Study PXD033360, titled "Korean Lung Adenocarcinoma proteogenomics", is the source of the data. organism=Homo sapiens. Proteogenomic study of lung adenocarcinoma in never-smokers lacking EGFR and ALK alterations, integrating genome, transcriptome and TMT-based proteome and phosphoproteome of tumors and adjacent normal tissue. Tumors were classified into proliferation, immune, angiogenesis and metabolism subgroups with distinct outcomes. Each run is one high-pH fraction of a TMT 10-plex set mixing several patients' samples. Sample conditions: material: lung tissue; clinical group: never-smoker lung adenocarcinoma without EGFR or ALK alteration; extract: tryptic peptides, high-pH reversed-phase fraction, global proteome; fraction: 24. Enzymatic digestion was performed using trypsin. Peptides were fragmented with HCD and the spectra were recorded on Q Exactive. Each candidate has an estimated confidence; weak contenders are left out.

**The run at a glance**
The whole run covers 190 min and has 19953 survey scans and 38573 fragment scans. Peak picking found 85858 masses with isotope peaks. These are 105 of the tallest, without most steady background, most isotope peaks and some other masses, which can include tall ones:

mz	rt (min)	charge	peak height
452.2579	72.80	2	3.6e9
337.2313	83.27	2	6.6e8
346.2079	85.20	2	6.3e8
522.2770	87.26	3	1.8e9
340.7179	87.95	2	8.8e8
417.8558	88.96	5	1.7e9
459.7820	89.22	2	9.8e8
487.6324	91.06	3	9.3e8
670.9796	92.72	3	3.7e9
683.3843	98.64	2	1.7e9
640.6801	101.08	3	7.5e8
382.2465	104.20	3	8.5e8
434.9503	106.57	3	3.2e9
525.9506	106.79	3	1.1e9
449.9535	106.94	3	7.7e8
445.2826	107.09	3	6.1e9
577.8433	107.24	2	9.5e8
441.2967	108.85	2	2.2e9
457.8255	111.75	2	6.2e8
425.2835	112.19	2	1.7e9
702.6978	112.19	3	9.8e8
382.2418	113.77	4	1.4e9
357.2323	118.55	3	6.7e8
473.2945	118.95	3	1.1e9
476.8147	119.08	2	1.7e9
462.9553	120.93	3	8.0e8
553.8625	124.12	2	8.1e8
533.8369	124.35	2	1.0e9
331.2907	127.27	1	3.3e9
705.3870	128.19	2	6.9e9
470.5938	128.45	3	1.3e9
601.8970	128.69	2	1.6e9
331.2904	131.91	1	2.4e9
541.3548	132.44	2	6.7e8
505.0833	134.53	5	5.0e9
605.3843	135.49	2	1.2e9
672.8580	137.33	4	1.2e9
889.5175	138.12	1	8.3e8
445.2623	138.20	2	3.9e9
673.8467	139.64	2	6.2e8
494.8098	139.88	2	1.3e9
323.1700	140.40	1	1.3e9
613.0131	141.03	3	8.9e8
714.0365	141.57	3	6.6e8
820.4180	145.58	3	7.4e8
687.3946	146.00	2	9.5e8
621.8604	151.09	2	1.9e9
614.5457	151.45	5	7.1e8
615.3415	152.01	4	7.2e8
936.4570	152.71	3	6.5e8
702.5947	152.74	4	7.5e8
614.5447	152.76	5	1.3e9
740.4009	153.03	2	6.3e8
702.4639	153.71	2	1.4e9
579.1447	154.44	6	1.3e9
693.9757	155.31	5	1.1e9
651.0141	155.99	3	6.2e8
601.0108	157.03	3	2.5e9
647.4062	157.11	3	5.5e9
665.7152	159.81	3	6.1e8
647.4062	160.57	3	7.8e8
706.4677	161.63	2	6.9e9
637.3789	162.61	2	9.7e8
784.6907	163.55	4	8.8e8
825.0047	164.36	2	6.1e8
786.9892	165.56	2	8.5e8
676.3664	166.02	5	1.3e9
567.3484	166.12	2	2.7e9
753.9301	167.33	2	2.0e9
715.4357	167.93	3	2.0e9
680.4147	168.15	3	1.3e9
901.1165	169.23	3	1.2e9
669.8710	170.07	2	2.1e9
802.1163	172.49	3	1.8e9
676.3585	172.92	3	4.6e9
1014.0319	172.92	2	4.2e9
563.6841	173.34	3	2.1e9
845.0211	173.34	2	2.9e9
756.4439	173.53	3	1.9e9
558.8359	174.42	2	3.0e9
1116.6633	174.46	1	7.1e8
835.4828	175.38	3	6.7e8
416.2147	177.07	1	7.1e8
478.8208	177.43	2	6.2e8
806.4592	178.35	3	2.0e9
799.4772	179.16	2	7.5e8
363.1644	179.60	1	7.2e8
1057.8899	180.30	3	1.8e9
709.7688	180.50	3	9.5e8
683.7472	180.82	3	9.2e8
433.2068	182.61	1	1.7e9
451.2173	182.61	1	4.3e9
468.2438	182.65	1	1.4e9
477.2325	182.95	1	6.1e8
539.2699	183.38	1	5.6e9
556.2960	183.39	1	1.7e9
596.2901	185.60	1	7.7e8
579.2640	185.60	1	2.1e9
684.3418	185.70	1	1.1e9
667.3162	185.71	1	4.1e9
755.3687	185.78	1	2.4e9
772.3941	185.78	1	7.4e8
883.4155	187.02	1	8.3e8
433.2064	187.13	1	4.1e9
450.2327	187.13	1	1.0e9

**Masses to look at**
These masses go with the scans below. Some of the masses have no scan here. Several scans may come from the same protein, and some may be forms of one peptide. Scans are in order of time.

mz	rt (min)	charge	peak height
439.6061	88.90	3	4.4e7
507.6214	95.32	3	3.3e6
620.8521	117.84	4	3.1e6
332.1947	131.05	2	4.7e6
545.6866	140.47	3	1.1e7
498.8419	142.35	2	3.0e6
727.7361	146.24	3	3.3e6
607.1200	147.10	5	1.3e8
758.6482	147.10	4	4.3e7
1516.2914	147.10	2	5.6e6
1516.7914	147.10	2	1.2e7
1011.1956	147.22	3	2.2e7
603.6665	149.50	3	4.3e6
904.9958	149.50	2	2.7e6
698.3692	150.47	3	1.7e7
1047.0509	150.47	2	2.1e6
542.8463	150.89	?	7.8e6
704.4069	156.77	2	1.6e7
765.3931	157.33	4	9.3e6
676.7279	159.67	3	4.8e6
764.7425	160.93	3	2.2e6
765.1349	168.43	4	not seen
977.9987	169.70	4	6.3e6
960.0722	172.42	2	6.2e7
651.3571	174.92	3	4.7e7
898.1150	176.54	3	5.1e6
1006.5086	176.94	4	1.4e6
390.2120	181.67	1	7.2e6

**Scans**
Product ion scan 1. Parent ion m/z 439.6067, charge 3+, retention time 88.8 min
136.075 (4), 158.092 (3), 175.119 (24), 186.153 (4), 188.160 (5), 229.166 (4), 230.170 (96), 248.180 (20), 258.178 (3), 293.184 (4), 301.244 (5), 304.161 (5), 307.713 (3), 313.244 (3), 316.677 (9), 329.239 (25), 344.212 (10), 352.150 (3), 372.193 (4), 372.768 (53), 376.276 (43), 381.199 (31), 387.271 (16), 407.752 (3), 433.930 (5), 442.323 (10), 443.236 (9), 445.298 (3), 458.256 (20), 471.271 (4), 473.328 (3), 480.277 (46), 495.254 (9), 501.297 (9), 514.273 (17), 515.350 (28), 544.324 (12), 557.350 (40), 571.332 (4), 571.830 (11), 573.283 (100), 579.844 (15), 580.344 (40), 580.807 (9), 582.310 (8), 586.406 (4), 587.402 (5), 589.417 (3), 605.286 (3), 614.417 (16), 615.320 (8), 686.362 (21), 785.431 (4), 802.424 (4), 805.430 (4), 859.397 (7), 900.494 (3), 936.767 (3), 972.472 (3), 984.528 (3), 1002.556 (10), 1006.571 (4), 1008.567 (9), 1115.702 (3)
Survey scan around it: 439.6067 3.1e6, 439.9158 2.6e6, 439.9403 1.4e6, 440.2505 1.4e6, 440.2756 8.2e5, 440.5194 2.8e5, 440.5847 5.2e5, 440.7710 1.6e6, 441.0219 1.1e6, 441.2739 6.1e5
Leading candidate: (tmt)-NNDLVRK(tmt), 0.98
From: Tropomodulin-3 (TMOD3, Q9NYL9) (or a close relative)
Peaks accounted for:
230.170 cleaved tag
258.178 y2-NH3(2+)
307.713 y3-NH3(2+)
344.212 b1
372.768 y4(2+)
376.276 y1
433.930 prec-NH3(3+)
458.256 b2
471.271 b6(2+)
515.350 y2-NH3
573.283 b3
614.417 y3-NH3
686.362 b4
785.431 b5

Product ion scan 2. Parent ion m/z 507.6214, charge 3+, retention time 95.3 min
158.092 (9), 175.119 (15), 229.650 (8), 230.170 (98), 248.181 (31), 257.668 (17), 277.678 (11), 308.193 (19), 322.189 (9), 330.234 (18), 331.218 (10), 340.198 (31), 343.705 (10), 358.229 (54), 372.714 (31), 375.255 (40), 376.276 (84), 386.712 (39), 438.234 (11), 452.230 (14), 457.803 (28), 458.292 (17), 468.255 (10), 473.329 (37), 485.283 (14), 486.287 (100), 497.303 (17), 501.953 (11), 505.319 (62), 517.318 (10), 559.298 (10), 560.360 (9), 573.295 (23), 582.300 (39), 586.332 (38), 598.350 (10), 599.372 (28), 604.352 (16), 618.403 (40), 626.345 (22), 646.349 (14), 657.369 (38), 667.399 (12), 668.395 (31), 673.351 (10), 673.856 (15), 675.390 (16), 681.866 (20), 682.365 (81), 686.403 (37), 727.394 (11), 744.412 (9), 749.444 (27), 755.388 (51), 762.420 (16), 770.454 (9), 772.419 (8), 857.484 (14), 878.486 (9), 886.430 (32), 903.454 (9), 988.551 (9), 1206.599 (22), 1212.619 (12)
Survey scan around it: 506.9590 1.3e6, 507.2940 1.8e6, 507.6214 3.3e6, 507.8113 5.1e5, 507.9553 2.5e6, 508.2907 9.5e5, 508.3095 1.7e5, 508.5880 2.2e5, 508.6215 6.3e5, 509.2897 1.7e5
Leading candidate: (tmt)-QREEMLEK(tmt), 0.99
From: Leucine-rich repeat flightless-interacting protein 1 (LRRFIP1, Q32MZ4)
Peaks accounted for:
230.170 cleaved tag
257.668 b2(2+)
322.189 b3(2+)
330.234 a1
358.229 b1
376.276 y1
386.712 b4(2+)
452.230 b5(2+)
497.303 b2-NH3
505.319 y2
573.295 b7(2+)
618.403 y3
626.345 b3-NH3
749.444 y4
755.388 b4-NH3
772.419 b4
878.486 y5
886.430 b5-NH3
903.454 b5

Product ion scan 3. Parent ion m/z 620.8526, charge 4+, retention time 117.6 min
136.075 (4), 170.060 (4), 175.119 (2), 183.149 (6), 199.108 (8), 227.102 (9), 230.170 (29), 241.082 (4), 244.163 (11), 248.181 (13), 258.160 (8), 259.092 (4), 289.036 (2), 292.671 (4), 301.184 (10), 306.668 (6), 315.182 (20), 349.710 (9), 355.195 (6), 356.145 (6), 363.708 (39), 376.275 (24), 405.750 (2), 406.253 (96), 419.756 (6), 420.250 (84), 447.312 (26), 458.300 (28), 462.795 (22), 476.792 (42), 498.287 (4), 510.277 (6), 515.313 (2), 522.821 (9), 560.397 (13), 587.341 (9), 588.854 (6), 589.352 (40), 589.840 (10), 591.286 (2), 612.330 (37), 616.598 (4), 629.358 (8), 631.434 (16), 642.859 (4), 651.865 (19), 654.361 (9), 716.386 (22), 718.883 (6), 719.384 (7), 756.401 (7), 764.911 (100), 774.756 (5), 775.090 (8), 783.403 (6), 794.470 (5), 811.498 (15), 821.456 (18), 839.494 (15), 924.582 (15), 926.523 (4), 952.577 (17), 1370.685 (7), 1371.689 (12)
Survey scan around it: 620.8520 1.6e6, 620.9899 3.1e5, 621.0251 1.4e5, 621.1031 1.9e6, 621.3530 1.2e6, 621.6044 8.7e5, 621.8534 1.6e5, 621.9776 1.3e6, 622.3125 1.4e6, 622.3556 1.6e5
Leading candidate: (tmt)-RENPLLPEEEEQRAIAK(tmt), 0.99
From: Eukaryotic translation initiation factor 4 gamma 2 (EIF4G2, P78344)
Peaks accounted for:
199.108 int(PE-CO)
227.102 int(PE)
230.170 cleaved tag
241.082 int(EE-H2O)
258.160 b2(2+)
259.092 int(EE)
306.668 b3-NH3(2+)
315.182 b3(2+)
355.195 b4-NH3(2+)
356.145 int(PEE)
363.708 b4(2+)
376.275 y1
420.250 b5(2+)
447.312 y2
458.300 y6(2+)
476.792 b6(2+)
498.287 b2-NH3
510.277 y11(3+)
515.313 b2
522.821 y7(2+)
560.397 y3
587.341 y8(2+)
589.840 b8(2+)
612.330 b3-NH3
616.598 prec-NH3(4+)
629.358 b3
631.434 y4
642.859 y9-H2O(2+)
651.865 y9(2+)
654.361 b9(2+)
716.386 y10(2+)
718.883 b10(2+)
719.384 b10(2+)+i
756.401 y11-NH3(2+)
764.911 y11(2+)
783.403 b11(2+)
811.498 a5
821.456 y12(2+)
839.494 b5
924.582 a6
926.523 y14(2+)
952.577 b6

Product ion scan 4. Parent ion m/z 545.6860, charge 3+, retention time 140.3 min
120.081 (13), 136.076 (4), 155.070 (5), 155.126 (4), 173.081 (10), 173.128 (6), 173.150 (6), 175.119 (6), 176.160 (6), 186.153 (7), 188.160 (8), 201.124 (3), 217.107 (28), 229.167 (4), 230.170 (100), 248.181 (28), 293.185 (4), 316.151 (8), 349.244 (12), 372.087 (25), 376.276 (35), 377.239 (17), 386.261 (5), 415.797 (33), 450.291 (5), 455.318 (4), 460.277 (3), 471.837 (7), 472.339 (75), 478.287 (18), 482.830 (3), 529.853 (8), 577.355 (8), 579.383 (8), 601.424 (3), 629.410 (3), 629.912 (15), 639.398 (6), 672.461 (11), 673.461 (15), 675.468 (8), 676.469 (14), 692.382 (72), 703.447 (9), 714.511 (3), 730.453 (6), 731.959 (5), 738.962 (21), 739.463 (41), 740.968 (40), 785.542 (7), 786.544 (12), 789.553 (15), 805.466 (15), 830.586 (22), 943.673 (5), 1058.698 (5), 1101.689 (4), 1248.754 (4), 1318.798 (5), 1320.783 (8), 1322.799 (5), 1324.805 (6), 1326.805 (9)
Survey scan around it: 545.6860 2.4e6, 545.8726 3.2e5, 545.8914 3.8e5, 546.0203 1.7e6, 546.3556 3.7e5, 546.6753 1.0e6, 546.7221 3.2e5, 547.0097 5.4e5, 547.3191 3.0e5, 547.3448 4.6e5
Leading candidate: (tmt)-FTVDLPK(tmt)K(tmt), 0.99
From: Eukaryotic peptide chain release factor subunit 1 (ETF1, P62495)
Peaks accounted for:
120.081 F immonium
173.128 int(TV-CO)
201.124 int(TV)
230.170 cleaved tag
316.151 int(TVD)
349.244 a1
376.276 y1
377.239 b1
415.797 y3(2+)
450.291 a2
455.318 int(PK(tmt))
460.277 b2-H2O
472.339 y4(2+)
478.287 b2
529.853 y5(2+)
577.355 b3
579.383 y6(2+)
629.912 y7(2+)
692.382 b4
805.466 b5
830.586 y3
943.673 y4
1058.698 y5

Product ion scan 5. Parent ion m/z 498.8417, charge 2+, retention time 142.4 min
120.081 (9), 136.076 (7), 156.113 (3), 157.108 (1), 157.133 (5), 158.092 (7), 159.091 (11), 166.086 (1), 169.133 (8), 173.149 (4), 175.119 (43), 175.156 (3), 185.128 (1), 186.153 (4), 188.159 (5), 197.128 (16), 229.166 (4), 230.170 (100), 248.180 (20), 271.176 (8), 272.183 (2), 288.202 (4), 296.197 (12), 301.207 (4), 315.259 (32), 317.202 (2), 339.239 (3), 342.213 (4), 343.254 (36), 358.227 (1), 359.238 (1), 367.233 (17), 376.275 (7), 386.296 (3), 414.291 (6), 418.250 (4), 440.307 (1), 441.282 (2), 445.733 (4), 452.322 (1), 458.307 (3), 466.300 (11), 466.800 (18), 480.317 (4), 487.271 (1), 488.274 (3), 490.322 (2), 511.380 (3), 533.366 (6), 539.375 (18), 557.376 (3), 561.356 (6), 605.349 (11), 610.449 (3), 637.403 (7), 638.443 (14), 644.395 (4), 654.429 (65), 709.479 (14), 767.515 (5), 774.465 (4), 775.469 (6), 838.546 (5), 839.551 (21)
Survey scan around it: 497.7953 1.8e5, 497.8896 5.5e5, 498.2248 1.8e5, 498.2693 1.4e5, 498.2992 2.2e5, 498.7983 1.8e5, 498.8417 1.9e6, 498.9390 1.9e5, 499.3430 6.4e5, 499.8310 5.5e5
Leading candidate: (tmt)-IPVVAIR, 0.90; alternatively (tmt)-LPVVAIR, 0.10
These differ only by I and L, which have the same mass.
From: Protein disulfide-isomerase A3 (PDIA3, P30101) (or a close relative)
Fragments explained for the first candidate:
157.108 y1-H2O
157.133 int(AI-CO)
158.092 y1-NH3
169.133 int(PV-CO)
175.119 y1
185.128 int(AI)
197.128 int(PV)
230.170 cleaved tag
271.176 y2-NH3
288.202 y2
296.197 int(PVV)
315.259 a1
342.213 y3-NH3
343.254 b1
359.238 y3
367.233 int(PVVA)
440.307 b2
441.282 y4-NH3
458.307 y4
480.317 int(PVVAI)
511.380 a3
539.375 b3
557.376 y5
610.449 a4
637.403 y6-NH3
638.443 b4
654.429 y6
709.479 b5

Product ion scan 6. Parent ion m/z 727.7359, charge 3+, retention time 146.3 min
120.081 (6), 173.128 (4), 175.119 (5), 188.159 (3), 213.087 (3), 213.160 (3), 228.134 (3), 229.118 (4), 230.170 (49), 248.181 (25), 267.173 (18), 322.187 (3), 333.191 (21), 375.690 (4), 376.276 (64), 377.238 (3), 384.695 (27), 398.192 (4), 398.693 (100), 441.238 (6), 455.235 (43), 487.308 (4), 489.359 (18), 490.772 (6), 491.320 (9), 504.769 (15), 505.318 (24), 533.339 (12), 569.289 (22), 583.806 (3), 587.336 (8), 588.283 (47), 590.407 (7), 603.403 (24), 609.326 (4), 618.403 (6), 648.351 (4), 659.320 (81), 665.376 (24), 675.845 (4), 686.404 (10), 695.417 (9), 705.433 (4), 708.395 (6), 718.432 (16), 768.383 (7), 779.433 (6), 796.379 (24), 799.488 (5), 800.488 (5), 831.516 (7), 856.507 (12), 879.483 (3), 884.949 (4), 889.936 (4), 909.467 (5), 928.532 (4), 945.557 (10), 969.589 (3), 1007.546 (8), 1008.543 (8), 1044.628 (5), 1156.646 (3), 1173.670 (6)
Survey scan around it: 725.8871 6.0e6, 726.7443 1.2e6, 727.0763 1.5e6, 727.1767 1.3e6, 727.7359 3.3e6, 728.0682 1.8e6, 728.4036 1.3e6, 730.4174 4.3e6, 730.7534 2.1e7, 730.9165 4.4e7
Leading candidate: (tmt)-ENDAHLVEVNLN(deam)NIK(tmt), 0.98
From: Tropomodulin-3 (TMOD3, Q9NYL9)
Peaks accounted for:
213.160 int(LV)
228.134 int(NL)
229.118 int(VE)
230.170 cleaved tag
322.187 int(AHL)
376.276 y1
398.693 b5(2+)
455.235 b6(2+)
489.359 y2
504.769 b7(2+)
569.289 b8(2+)
587.336 y8(2+)
588.283 b3
603.403 y3
659.320 b4
675.845 b10(2+)
718.432 y4
768.383 a5
796.379 b5
831.516 y5
909.467 b6
928.532 y6-NH3
945.557 y6
1044.628 y7
1156.646 y8-NH3
1173.670 y8

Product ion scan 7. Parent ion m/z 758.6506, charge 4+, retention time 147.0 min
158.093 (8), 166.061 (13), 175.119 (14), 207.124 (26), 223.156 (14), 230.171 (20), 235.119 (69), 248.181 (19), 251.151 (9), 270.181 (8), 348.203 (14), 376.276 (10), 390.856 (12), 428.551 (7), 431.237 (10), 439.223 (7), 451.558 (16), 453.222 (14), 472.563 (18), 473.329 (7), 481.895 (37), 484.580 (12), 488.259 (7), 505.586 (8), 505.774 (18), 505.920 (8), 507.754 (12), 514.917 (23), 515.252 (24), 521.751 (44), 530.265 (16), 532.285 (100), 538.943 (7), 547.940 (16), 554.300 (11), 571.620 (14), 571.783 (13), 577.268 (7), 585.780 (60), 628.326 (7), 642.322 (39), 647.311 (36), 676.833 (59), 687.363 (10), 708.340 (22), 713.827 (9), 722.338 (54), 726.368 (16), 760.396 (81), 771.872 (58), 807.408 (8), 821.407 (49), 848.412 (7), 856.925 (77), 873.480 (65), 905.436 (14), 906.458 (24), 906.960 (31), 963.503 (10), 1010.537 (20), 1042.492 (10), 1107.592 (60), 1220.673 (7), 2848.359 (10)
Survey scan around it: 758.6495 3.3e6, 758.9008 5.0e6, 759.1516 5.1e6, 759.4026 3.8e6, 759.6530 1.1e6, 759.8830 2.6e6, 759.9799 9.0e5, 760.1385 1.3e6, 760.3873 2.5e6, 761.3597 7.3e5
Leading candidate: (tmt)-RTC(cam)EEHQLC(cam)VVAVLPHILDTGAAGR, 0.99
From: Protein disulfide-isomerase A6 (PDIA6, Q15084)
Peaks accounted for:
158.093 y1-NH3
175.119 y1
207.124 int(PH-CO)
223.156 int(HI-CO)
230.171 cleaved tag
235.119 int(PH)
251.151 int(HI)
270.181 int(VVA)
348.203 int(LPH)
390.856 b7(3+)
428.551 b8(3+)
431.237 y5
453.222 b5(2+)
481.895 b9(3+)
505.774 y10(2+)
514.917 b10(3+)
515.252 y6-NH3
521.751 b6(2+)
532.285 y6
547.940 b11(3+)
554.300 y11(2+)
571.620 b12(3+)
577.268 b7-NH3(2+)
585.780 b7(2+)
642.322 b8(2+)
647.311 y7
713.827 b9-NH3(2+)
722.338 b9(2+)
760.396 y8
771.872 b10(2+)
821.407 b11(2+)
848.412 b12-NH3(2+)
856.925 b12(2+)
873.480 y9
905.436 b5
906.458 b13(2+)
906.960 b13(2+)+i
1010.537 y10
1042.492 b6
1107.592 y11
1220.673 y12

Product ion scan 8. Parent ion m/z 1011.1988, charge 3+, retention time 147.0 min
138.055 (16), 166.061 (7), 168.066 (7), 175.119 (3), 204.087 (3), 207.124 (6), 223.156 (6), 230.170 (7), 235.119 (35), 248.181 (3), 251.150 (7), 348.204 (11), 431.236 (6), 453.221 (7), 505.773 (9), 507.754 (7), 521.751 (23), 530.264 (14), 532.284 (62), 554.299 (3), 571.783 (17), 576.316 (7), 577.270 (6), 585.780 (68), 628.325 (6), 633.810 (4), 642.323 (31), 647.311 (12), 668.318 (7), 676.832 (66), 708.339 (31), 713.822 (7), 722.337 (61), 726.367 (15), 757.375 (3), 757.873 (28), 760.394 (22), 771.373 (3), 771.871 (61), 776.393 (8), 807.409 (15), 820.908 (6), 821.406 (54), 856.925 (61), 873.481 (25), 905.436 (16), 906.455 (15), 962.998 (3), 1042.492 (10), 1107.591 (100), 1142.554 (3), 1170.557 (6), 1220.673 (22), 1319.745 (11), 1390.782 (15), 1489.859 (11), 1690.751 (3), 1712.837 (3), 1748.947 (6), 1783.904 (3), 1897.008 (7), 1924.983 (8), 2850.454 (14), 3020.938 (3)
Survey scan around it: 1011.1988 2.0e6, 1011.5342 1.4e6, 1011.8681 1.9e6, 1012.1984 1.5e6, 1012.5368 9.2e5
The same neutral mass as scan 7, at another charge and at about the same time. Shared peaks include scan 7's y6, y7, y8, y9, y10(2+), y11, y11(2+) and y12.
Leading candidate: (tmt)-RTC(cam)EEHQLC(cam)VVAVLPHILDTGAAGR, 0.99
From: Protein disulfide-isomerase A6 (PDIA6, Q15084)
Peaks accounted for:
175.119 y1
207.124 int(PH-CO)
223.156 int(HI-CO)
230.170 cleaved tag
235.119 int(PH)
251.150 int(HI)
348.204 int(LPH)
431.236 y5
453.221 b5(2+)
505.773 y10(2+)
521.751 b6(2+)
532.284 y6
554.299 y11(2+)
576.316 int(PHILD)
577.270 b7-NH3(2+)
585.780 b7(2+)
633.810 b8-NH3(2+)
642.323 b8(2+)
647.311 y7
713.822 b9-NH3(2+)
722.337 b9(2+)
760.394 y8
771.871 b10(2+)
776.393 b4
821.406 b11(2+)
856.925 b12(2+)
873.481 y9
905.436 b5
906.455 b13(2+)
962.998 b14(2+)
1042.492 b6
1107.591 y11
1142.554 a7
1170.557 b7
1220.673 y12
1319.745 y13
1390.782 y14
1489.859 y15
1712.837 b12
1748.947 y17
1897.008 a14
1924.983 b14

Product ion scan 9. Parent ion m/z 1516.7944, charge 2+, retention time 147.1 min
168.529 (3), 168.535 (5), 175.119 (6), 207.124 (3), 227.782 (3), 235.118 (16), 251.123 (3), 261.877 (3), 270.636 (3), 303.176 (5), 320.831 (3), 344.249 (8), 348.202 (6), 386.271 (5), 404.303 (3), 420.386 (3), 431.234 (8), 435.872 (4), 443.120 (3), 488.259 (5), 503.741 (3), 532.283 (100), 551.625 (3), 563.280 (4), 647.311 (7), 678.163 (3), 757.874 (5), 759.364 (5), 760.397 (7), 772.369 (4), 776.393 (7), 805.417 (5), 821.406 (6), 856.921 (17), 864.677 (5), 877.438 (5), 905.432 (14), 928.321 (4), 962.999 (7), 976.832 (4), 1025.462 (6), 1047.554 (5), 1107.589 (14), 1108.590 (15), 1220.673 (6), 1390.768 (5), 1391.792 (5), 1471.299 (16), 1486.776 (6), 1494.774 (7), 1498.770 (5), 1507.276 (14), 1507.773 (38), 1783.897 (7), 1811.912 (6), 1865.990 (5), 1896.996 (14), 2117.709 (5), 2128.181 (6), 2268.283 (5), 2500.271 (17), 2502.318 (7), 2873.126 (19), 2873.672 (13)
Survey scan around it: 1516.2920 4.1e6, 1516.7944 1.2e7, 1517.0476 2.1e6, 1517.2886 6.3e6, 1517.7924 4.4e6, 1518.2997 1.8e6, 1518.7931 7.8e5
Leading candidate: (tmt)-RTC(cam)EEHQLC(cam)VVAVLPHILDTGAAGR with an M+1 precursor, 0.99
From: Protein disulfide-isomerase A6 (PDIA6, Q15084)
Peaks accounted for:
175.119 y1
207.124 int(PH-CO)
235.118 int(PH)
303.176 y3
348.202 int(LPH)
386.271 b1
431.234 y5
532.283 y6
647.311 y7
759.364 b4-NH3
760.397 y8
776.393 b4
856.921 b12(2+)
877.438 a5
905.432 b5
962.999 b14(2+)
1025.462 b6-NH3
1107.589 y11
1108.590 y11+i
1220.673 y12
1390.768 y14
1507.276 prec-H2O(2+)
1507.773 prec-NH3(2+)
1811.912 b13
2500.271 b19

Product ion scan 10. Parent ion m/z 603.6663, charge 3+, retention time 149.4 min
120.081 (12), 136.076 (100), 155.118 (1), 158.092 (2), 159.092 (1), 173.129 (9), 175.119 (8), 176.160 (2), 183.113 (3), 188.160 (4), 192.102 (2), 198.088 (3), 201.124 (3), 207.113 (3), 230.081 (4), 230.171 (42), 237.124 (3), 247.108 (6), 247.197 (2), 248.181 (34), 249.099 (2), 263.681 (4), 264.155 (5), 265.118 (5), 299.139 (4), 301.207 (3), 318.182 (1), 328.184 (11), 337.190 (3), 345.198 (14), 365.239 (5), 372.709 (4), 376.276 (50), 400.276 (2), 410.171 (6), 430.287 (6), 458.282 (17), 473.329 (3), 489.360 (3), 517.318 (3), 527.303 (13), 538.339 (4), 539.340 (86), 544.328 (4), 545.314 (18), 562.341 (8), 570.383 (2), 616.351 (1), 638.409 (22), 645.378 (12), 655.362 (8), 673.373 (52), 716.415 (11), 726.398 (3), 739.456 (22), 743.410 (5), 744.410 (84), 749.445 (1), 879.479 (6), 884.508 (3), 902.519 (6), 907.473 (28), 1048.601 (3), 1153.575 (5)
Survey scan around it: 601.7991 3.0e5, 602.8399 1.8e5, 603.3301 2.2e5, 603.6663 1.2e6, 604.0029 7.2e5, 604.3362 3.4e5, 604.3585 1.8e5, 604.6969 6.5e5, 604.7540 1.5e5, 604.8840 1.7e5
Leading candidate: (tmt)-DISQAYYTVYK(tmt), 0.99
From: Annexin A3 (ANXA3, P12429)
Peaks accounted for:
136.076 Y immonium
173.129 int(IS-CO)
183.113 int(IS-H2O)
201.124 int(IS)
230.171 cleaved tag
237.124 int(YT-CO)
247.108 int(YT-H2O)
265.118 int(YT)
345.198 b1
376.276 y1
430.287 a2
458.282 b2
517.318 a3
527.303 b3-H2O
539.340 y2
545.314 b3
638.409 y3
645.378 a4
655.362 b4-H2O
673.373 b4
716.415 a5
726.398 b5-H2O
739.456 y4
744.410 b5
879.479 a6
884.508 y5-H2O
902.519 y5
907.473 b6
1153.575 b8-H2O

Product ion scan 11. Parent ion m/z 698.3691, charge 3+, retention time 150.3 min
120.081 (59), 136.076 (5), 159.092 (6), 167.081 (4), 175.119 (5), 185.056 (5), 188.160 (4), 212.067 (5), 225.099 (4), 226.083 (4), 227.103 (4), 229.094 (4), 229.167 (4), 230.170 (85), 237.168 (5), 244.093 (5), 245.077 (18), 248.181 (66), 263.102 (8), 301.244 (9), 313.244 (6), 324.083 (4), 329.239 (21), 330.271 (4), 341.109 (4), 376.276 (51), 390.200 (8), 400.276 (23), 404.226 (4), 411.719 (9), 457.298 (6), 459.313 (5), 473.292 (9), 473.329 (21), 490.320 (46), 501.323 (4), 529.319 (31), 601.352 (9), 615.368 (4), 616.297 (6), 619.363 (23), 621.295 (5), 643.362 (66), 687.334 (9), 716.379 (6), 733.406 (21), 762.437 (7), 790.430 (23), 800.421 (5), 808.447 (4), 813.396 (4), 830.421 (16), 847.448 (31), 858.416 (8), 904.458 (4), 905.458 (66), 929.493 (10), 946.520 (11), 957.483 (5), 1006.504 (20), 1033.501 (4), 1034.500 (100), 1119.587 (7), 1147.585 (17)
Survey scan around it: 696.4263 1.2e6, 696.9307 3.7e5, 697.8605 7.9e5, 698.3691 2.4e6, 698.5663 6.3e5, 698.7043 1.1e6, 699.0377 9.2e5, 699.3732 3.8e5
Leading candidate: (tmt)-VAENFDEIVNNENK(tmt), 0.99
From: Protein disulfide-isomerase A3 (PDIA3, P30101)
Peaks accounted for:
120.081 F immonium
226.083 int(EN-H2O)
229.094 int(NN)
230.170 cleaved tag
244.093 int(EN)
245.077 int(DE)
263.102 int(FD)
301.244 a1
329.239 b1
376.276 y1
400.276 b2
473.292 y2-NH3
490.320 y2
501.323 a3
529.319 b3
601.352 y3-H2O
615.368 a4
619.363 y3
643.362 b4
716.379 y4-NH3
733.406 y4
762.437 a5
790.430 b5
830.421 y5-NH3
847.448 y5
905.458 b6
929.493 y6-NH3
946.520 y6
1006.504 a7
1034.500 b7
1119.587 a8
1147.585 b8

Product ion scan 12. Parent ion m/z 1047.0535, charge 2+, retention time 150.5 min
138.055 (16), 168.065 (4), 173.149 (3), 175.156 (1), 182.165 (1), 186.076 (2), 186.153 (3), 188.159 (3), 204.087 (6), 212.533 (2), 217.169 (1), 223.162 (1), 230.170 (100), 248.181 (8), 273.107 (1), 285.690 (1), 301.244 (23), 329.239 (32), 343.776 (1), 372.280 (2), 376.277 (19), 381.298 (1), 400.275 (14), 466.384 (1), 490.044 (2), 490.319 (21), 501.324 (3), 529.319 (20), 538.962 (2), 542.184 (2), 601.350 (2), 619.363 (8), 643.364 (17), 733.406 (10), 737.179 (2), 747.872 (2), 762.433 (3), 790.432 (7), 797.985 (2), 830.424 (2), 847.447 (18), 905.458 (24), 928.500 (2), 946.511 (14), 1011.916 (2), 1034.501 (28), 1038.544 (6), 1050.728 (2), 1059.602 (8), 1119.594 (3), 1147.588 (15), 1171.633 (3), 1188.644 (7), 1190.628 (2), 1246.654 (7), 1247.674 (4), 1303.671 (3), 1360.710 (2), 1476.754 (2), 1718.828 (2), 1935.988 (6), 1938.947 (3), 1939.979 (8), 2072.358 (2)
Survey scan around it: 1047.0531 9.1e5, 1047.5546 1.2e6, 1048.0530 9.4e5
Same neutral mass as scan 11, in a different charge state and at about the same time. Recurring here: scan 11's b7, b8, y1, y2, y3, y4, y5 and y6.
Leading candidate: (tmt)-VAENFDEIVNNENK(tmt), 0.99
From: Protein disulfide-isomerase A3 (PDIA3, P30101)
Peaks accounted for:
230.170 cleaved tag
301.244 a1
329.239 b1
372.280 a2
376.277 y1
400.275 b2
490.319 y2
501.324 a3
529.319 b3
601.350 y3-H2O
619.363 y3
643.364 b4
733.406 y4
762.433 a5
790.432 b5
830.424 y5-NH3
847.447 y5
905.458 b6
928.500 y6-H2O
946.511 y6
1034.501 b7
1038.544 prec-NH3(2+)
1059.602 y7
1119.594 a8
1147.588 b8
1188.644 y8
1246.654 b9
1303.671 y9

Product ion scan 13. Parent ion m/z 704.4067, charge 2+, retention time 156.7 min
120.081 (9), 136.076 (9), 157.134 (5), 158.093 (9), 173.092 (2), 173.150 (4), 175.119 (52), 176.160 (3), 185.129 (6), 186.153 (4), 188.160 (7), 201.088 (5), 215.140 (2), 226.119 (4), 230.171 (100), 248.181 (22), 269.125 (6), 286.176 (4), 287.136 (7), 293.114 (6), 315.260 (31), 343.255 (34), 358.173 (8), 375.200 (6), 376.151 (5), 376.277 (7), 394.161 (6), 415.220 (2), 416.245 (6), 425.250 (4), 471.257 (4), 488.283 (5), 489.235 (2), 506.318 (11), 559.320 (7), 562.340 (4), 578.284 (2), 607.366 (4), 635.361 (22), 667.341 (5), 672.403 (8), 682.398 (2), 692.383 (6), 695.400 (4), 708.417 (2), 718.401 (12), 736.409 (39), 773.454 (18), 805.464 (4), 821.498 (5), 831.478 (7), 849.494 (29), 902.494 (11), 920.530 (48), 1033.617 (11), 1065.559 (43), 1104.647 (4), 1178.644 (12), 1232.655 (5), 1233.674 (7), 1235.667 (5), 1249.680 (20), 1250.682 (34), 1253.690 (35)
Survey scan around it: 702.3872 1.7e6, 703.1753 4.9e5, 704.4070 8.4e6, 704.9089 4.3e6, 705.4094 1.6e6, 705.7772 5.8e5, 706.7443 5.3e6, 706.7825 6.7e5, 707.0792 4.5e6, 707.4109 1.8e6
Leading candidate: (tmt)-IYETLALAER, 0.99
From: Lariat debranching enzyme (DBR1, Q9UK59)
Peaks accounted for:
136.076 Y immonium
157.134 int(LA-CO)
158.093 y1-NH3
173.092 int(AE-CO)
175.119 y1
185.129 int(LA)
201.088 int(AE)
215.140 int(TL)
230.171 cleaved tag
286.176 int(TLA)
287.136 y2-NH3
293.114 int(YE)
315.260 a1
343.255 b1
358.173 y3-NH3
375.200 y3
376.151 int(YET-H2O)
394.161 int(YET)
415.220 int(ETLA)
471.257 y4-NH3
488.283 y4
506.318 b2
559.320 y5
607.366 a3
635.361 b3
672.403 y6
695.400 prec-H2O(2+)
708.417 a4
718.401 b4-H2O
736.409 b4
773.454 y7
821.498 a5
831.478 b5-H2O
849.494 b5
902.494 y8
920.530 b6
1033.617 b7
1065.559 y9
1104.647 b8

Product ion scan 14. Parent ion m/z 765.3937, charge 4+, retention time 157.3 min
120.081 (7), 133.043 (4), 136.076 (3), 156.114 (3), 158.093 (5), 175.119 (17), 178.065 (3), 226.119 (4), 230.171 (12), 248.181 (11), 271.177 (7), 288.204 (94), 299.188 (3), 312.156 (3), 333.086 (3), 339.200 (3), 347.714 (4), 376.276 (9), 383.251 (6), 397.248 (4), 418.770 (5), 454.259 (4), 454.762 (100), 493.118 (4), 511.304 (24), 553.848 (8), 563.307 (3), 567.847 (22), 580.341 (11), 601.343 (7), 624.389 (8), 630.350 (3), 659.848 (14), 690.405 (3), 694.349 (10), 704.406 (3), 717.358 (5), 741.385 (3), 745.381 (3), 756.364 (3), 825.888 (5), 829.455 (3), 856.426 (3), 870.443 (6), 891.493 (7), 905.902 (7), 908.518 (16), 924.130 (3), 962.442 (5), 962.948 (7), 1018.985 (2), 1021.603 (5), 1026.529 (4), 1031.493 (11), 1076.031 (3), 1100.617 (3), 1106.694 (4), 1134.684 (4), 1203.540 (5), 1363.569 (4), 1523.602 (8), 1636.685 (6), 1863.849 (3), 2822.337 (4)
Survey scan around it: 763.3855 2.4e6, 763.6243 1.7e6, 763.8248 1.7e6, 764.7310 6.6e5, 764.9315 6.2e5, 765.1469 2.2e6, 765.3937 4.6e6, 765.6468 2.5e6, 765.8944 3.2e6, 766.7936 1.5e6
Leading candidate: (tmt)-RGPGPVDLLLC(cam)C(cam)GDFQAVRNEADLR with an M+1 precursor, 0.99
From: Lariat debranching enzyme (DBR1, Q9UK59)
Peaks accounted for:
120.081 F immonium
133.043 C(cam) immonium
158.093 y1-NH3
175.119 y1
230.171 cleaved tag
271.177 y2-NH3
288.204 y2
299.188 b4(2+)
312.156 int(PVD)
333.086 int(C(cam)GD)
339.200 b5-NH3(2+)
347.714 b5(2+)
397.248 b6(2+)
454.762 b7(2+)
493.118 int(C(cam)C(cam)GD)
511.304 b8(2+)
567.847 b9(2+)
580.341 b4-NH3
624.389 b10(2+)
659.848 y11(2+)
704.406 b11(2+)
717.358 y6
825.888 y14(2+)
856.426 y7-NH3
870.443 b14(2+)
891.493 b7-NH3
905.902 y15(2+)
908.518 b7
924.130 b23(3+)
962.442 y16(2+)
962.948 y16(2+)+i
1018.985 y17(2+)
1021.603 b8
1026.529 y9-NH3
1106.694 a9
1134.684 b9

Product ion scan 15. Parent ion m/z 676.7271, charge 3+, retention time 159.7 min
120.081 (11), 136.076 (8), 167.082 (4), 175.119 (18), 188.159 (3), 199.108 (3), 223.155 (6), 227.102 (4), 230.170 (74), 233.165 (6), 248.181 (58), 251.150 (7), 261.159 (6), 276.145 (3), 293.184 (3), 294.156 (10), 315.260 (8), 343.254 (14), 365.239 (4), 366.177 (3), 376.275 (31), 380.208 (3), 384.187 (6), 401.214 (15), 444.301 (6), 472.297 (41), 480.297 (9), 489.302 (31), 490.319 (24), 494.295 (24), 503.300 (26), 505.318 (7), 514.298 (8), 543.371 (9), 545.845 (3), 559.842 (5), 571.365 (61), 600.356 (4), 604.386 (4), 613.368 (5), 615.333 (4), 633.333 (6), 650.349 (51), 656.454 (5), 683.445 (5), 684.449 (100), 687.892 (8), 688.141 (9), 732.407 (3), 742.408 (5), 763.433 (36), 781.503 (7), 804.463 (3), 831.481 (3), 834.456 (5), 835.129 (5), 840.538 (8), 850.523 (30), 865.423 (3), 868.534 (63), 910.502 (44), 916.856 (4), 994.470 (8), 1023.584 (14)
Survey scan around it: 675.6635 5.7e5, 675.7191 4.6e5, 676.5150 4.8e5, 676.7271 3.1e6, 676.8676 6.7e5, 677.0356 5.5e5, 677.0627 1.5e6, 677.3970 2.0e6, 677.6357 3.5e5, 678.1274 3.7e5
Leading candidate: (tmt)-IEVLPSHLFLC(cam)NK(tmt), 0.99
From: Volume-regulated anion channel subunit LRRC8C (LRRC8C, Q8TDW0)
Peaks accounted for:
120.081 F immonium
223.155 int(HL-CO)
230.170 cleaved tag
233.165 int(LF-CO)
251.150 int(HL)
261.159 int(LF)
315.260 a1
343.254 b1
376.275 y1
444.301 a2
472.297 b2
490.319 y2
494.295 b7-H2O(2+)
503.300 b7(2+)
543.371 a3
559.842 b8(2+)
571.365 b3
615.333 y8-H2O(2+)
650.349 y3
656.454 a4
684.449 b4
763.433 y4
781.503 b5
834.456 y12-H2O(2+)
840.538 a6
850.523 b6-H2O
868.534 b6
910.502 y5
1023.584 y6

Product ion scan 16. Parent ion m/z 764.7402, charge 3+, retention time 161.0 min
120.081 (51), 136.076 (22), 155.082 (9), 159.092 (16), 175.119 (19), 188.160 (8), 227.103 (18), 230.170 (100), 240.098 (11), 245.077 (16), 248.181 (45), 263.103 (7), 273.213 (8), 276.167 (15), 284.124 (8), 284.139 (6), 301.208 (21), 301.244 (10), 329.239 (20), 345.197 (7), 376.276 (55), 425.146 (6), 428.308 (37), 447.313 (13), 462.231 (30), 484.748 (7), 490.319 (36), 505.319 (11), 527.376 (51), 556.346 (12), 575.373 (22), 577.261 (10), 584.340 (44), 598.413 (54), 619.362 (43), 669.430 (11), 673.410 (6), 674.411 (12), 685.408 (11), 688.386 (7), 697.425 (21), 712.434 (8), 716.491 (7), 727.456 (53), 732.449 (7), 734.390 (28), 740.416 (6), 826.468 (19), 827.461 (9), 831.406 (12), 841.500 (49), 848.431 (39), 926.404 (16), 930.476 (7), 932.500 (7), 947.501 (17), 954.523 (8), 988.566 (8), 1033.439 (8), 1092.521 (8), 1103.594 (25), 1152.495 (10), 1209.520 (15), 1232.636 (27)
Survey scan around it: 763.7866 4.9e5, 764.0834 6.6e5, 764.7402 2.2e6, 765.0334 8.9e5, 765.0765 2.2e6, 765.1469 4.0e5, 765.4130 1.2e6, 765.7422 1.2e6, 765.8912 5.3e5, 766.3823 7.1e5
Against scan 12, this peptide measures about 199.11 Da heavier. Shared peaks include that scan's b1, y1, y2 and y3.
Leading candidate: (tmt)-VVVAENFDEIVNN(deam)ENK(tmt), 0.99
From: Protein disulfide-isomerase A3 (PDIA3, P30101)
Peaks accounted for:
120.081 F immonium
230.170 cleaved tag
245.077 int(DE)
263.103 int(FD)
301.244 a1
329.239 b1
376.276 y1
428.308 b2
490.319 y2
527.376 b3
598.413 b4
619.362 y3
727.456 b5
734.390 y4
831.406 y5-NH3
841.500 b6
848.431 y5
930.476 y6-NH3
947.501 y6
988.566 b7
1103.594 b8
1232.636 b9

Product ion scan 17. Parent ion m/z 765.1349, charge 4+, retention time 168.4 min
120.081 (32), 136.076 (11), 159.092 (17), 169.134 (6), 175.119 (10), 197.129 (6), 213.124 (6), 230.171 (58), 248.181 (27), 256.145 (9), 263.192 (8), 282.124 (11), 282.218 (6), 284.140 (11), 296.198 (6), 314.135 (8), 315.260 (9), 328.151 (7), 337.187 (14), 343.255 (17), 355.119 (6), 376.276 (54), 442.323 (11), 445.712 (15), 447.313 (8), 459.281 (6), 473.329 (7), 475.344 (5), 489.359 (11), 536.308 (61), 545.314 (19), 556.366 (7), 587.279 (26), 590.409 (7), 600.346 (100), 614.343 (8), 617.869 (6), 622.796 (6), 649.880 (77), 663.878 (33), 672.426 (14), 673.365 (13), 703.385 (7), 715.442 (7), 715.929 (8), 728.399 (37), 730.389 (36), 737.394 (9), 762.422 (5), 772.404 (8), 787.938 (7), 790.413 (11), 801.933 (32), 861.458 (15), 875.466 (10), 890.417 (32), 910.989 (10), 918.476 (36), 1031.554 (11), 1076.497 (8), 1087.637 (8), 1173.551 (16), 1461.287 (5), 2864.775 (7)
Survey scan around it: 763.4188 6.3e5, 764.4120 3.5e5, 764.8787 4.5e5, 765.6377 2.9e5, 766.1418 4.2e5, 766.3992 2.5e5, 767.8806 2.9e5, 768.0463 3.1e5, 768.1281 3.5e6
Leading candidate: (tmt)-ISDTGSAGLM(ox)LVEFFAPWC(cam)GHC(cam)K(tmt), 0.99
From: Protein disulfide-isomerase A3 (PDIA3, P30101)
Peaks accounted for:
120.081 F immonium
159.092 W immonium
230.171 cleaved tag
256.145 int(PW-CO)
284.140 int(PW)
315.260 a1
337.187 y3(2+)
343.255 b1
355.119 int(C(cam)GH)
376.276 y1
445.712 y5(2+)
536.308 y2
545.314 b3
587.279 y7(2+)
622.796 y8(2+)
673.365 y3
703.385 b5
730.389 y4
762.422 a6
772.404 b6-H2O
790.413 b6
861.458 b7
890.417 y5
918.476 b8
1031.554 b9
1076.497 y6
1173.551 y7

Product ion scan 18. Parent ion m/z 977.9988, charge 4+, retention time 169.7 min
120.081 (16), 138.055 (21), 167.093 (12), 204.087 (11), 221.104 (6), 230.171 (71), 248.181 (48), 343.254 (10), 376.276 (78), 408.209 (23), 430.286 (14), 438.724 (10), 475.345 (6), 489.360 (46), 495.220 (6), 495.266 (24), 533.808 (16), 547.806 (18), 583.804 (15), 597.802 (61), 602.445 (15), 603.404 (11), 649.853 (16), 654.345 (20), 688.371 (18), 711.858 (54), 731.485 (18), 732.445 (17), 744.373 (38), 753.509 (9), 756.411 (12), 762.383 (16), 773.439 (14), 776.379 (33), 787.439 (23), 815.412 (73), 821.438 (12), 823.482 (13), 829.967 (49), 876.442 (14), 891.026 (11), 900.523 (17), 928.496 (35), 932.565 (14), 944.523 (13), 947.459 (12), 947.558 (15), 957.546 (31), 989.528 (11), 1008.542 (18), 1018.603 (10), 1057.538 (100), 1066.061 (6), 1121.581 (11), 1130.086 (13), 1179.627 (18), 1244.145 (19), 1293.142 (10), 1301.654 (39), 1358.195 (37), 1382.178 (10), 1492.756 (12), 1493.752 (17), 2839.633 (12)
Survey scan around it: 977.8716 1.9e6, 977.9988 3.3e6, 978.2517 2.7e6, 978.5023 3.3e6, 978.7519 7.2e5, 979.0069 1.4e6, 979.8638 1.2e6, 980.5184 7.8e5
Leading candidate: (tmt)-EQQEAIEHIDEVQN(deam)EIDRLNEQASEEILK(tmt), 0.95
From: Protein SET (SET, Q01105)
Peaks accounted for:
230.171 cleaved tag
376.276 y1
489.360 y2
495.220 int(EHID)
597.802 b8(2+)
602.445 y3
654.345 b9(2+)
711.858 b10(2+)
731.485 y4
744.373 b4
776.379 b11(2+)
815.412 b5
829.967 y12(2+)
928.496 b6
947.459 b14(2+)
947.558 y6
1008.542 y15(2+)
1018.603 y7
1057.538 b7
1066.061 y16(2+)
1121.581 y17-NH3(2+)
1130.086 y17(2+)
1179.627 y18(2+)
1244.145 y19(2+)
1293.142 y20-NH3(2+)
1301.654 y20(2+)
1358.195 y21(2+)
1382.178 b21(2+)

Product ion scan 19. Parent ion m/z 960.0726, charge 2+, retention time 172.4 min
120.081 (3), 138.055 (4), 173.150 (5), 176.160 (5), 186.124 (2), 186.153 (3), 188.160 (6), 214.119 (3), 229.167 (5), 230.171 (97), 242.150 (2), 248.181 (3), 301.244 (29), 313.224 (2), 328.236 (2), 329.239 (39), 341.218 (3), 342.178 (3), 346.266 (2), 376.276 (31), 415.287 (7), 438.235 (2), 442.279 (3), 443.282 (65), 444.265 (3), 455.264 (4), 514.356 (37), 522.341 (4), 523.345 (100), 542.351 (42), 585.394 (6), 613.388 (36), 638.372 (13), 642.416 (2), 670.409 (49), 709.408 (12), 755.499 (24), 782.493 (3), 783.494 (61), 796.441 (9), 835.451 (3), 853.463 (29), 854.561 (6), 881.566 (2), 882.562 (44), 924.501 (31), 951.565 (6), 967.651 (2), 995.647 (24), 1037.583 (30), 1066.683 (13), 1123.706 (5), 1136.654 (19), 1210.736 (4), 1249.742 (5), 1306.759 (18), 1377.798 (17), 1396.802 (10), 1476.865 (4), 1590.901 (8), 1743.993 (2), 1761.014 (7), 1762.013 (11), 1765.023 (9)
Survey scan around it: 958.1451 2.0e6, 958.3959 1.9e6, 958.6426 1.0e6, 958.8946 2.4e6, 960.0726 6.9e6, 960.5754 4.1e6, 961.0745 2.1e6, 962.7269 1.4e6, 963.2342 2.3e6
Leading candidate: (tmt)-VNVAGLVLAGSADFK(tmt), 0.99
From: Eukaryotic peptide chain release factor subunit 1 (ETF1, P62495)
Peaks accounted for:
120.081 F immonium
186.124 int(NV-CO)
214.119 int(NV)
230.171 cleaved tag
242.150 int(AGL)
301.244 a1
329.239 b1
341.218 int(VAGL)
342.178 int(NVAG)
376.276 y1
415.287 a2
443.282 b2
514.356 a3
523.345 y2
542.351 b3
585.394 a4
613.388 b4
638.372 y3
642.416 a5
670.409 b5
709.408 y4
755.499 a6
783.494 b6
796.441 y5
835.451 y6-H2O
853.463 y6
882.562 b7
924.501 y7
951.565 prec-NH3(2+)
967.651 a8
995.647 b8
1037.583 y8
1066.683 b9
1123.706 b10
1136.654 y9
1210.736 b11
1249.742 y10
1306.759 y11
1377.798 y12
1396.802 b13
1476.865 y13
1590.901 y14

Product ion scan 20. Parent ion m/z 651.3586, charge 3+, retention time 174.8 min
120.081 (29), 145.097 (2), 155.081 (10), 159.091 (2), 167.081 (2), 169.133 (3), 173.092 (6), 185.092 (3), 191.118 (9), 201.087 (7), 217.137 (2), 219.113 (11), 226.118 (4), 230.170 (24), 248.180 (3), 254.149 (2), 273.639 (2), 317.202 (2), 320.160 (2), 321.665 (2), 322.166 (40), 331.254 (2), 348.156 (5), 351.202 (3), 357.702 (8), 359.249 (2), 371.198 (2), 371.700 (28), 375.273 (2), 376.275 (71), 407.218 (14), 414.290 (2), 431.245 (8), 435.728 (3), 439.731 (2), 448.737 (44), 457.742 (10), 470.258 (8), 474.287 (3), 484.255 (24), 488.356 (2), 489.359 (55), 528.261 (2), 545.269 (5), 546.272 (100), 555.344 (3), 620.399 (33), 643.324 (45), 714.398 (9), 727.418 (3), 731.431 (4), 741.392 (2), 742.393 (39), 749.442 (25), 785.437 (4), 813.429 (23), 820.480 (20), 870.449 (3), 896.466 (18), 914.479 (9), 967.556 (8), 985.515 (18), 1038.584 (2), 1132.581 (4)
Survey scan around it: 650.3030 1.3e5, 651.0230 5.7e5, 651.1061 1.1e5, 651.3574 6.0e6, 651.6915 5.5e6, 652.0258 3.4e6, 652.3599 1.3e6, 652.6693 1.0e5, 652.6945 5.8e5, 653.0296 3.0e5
Leading candidate: (tmt)-SNDPVATAFAEMLK(tmt), 0.99
From: Tropomodulin-3 (TMOD3, Q9NYL9)
Peaks accounted for:
120.081 F immonium
145.097 int(AT-CO)
155.081 int(AT-H2O)
173.092 int(AT)
191.118 int(AF-CO)
201.087 int(AE)
219.113 int(AF)
230.170 cleaved tag
317.202 b1
320.160 int(TAF)
348.156 int(FAE)
359.249 y1-NH3
376.275 y1
431.245 b2
489.359 y2
528.261 b3-H2O
546.272 b3
620.399 y3
643.324 b4
714.398 a5
731.431 y4-H2O
742.393 b5
749.442 y4
785.437 a6
813.429 b6
820.480 y5
896.466 b7-H2O
914.479 b7
967.556 y6
985.515 b8
1038.584 y7
1132.581 b9

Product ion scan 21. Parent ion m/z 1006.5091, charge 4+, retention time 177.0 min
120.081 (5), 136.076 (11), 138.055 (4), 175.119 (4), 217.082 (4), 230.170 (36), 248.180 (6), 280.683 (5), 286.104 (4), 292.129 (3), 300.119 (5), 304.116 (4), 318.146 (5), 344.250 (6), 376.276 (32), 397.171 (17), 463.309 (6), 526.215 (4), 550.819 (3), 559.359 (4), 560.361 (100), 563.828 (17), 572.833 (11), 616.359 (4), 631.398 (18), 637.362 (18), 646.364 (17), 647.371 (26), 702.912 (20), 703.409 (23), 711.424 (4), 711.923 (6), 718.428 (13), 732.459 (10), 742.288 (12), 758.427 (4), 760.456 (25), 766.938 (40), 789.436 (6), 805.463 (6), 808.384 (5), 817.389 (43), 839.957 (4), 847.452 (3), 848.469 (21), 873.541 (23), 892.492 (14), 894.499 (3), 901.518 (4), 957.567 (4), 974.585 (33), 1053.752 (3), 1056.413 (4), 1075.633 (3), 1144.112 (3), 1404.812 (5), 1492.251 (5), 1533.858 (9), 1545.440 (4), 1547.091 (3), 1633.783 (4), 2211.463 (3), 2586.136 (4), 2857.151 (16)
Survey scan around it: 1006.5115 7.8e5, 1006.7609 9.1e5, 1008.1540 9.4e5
Leading candidate: (tmt)-GFVNILM(ox)TSFLQYISSEVNPPSDETDSSSAPSK(tmt) with an M+1 precursor, 0.85
From: Eukaryotic translation initiation factor 4 gamma 2 (EIF4G2, P78344)
Peaks accounted for:
120.081 F immonium
136.076 Y immonium
217.082 int(SE)
230.170 cleaved tag
280.683 y3(2+)
286.104 int(SSE-H2O)
292.129 int(QY)
300.119 int(PSD)
304.116 int(SSE)
376.276 y1
397.171 int(PPSD)
463.309 y2
526.215 int(PPSDE)
560.361 y3
631.398 y4
647.371 b4
718.428 y5
732.459 a5
760.456 b5
805.463 y6
808.384 y14-H2O(2+)
817.389 y14(2+)
873.541 b6
892.492 y7
1404.812 b11-CH4SO
1633.783 y14

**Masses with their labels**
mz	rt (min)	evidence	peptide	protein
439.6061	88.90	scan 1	(tmt)-NNDLVRK(tmt)	TMOD3 (or a close relative)
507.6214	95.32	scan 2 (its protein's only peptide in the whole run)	(tmt)-QREEMLEK(tmt)	LRRFIP1 (rests on one peptide)
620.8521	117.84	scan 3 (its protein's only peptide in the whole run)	(tmt)-RENPLLPEEEEQRAIAK(tmt)	EIF4G2 (rests on one peptide)
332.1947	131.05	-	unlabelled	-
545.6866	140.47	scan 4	(tmt)-FTVDLPK(tmt)K(tmt)	ETF1
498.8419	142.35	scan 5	(tmt)-IPVVAIR	PDIA3 (or a close relative)
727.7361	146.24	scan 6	(tmt)-ENDAHLVEVNLN(deam)NIK(tmt)	TMOD3
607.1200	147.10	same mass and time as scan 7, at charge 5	(tmt)-RTC(cam)EEHQLC(cam)VVAVLPHILDTGAAGR	PDIA6
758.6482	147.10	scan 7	(tmt)-RTC(cam)EEHQLC(cam)VVAVLPHILDTGAAGR	PDIA6
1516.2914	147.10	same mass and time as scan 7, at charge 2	(tmt)-RTC(cam)EEHQLC(cam)VVAVLPHILDTGAAGR	PDIA6
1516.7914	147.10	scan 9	(tmt)-RTC(cam)EEHQLC(cam)VVAVLPHILDTGAAGR with an M+1 precursor	PDIA6
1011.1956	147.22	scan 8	(tmt)-RTC(cam)EEHQLC(cam)VVAVLPHILDTGAAGR	PDIA6
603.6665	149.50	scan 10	(tmt)-DISQAYYTVYK(tmt)	ANXA3
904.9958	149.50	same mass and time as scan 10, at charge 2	(tmt)-DISQAYYTVYK(tmt)	ANXA3
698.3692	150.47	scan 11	(tmt)-VAENFDEIVNNENK(tmt)	PDIA3
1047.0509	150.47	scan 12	(tmt)-VAENFDEIVNNENK(tmt)	PDIA3
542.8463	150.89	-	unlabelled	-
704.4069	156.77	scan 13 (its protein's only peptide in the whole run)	(tmt)-IYETLALAER	DBR1 (rests on one peptide)
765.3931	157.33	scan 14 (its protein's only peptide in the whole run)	(tmt)-RGPGPVDLLLC(cam)C(cam)GDFQAVRNEADLR with an M+1 precursor	DBR1 (rests on one peptide)
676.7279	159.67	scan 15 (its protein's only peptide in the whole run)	(tmt)-IEVLPSHLFLC(cam)NK(tmt)	LRRC8C (rests on one peptide)
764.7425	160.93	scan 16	(tmt)-VVVAENFDEIVNN(deam)ENK(tmt)	PDIA3
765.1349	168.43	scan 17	(tmt)-ISDTGSAGLM(ox)LVEFFAPWC(cam)GHC(cam)K(tmt)	PDIA3
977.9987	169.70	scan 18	(tmt)-EQQEAIEHIDEVQN(deam)EIDRLNEQASEEILK(tmt)	SET
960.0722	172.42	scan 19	(tmt)-VNVAGLVLAGSADFK(tmt)	ETF1
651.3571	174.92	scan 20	(tmt)-SNDPVATAFAEMLK(tmt)	TMOD3
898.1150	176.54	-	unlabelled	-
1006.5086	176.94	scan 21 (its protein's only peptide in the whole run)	(tmt)-GFVNILM(ox)TSFLQYISSEVNPPSDETDSSSAPSK(tmt) with an M+1 precursor	EIF4G2 (rests on one peptide)
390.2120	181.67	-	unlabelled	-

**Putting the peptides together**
- Scans 1, 6 and 20: 3 peptides of Tropomodulin-3 (TMOD3, Q9NYL9). These scans cover residues 195-209, 239-252 and 338-344 of its 352 residues. 1 of the peptides could also come from a close relative.
- Scans 3 and 21: 2 peptides of Eukaryotic translation initiation factor 4 gamma 2 (EIF4G2, P78344). These scans cover residues 188-204 and 767-799 of its 907 residues.
- Scans 4 and 19: 2 peptides of Eukaryotic peptide chain release factor subunit 1 (ETF1, P62495). These scans cover residues 172-179 and 219-233 of its 437 residues.
- Scans 5, 11, 12, 16 and 17: 4 peptides of Protein disulfide-isomerase A3 (PDIA3, P30101). These scans cover residues 39-61, 323-329 and 380-395 of its 505 residues. 1 of the peptides could also come from a close relative.
- Scans 13 and 14: 2 peptides of Lariat debranching enzyme (DBR1, Q9UK59). These scans cover residues 16-50 of its 544 residues.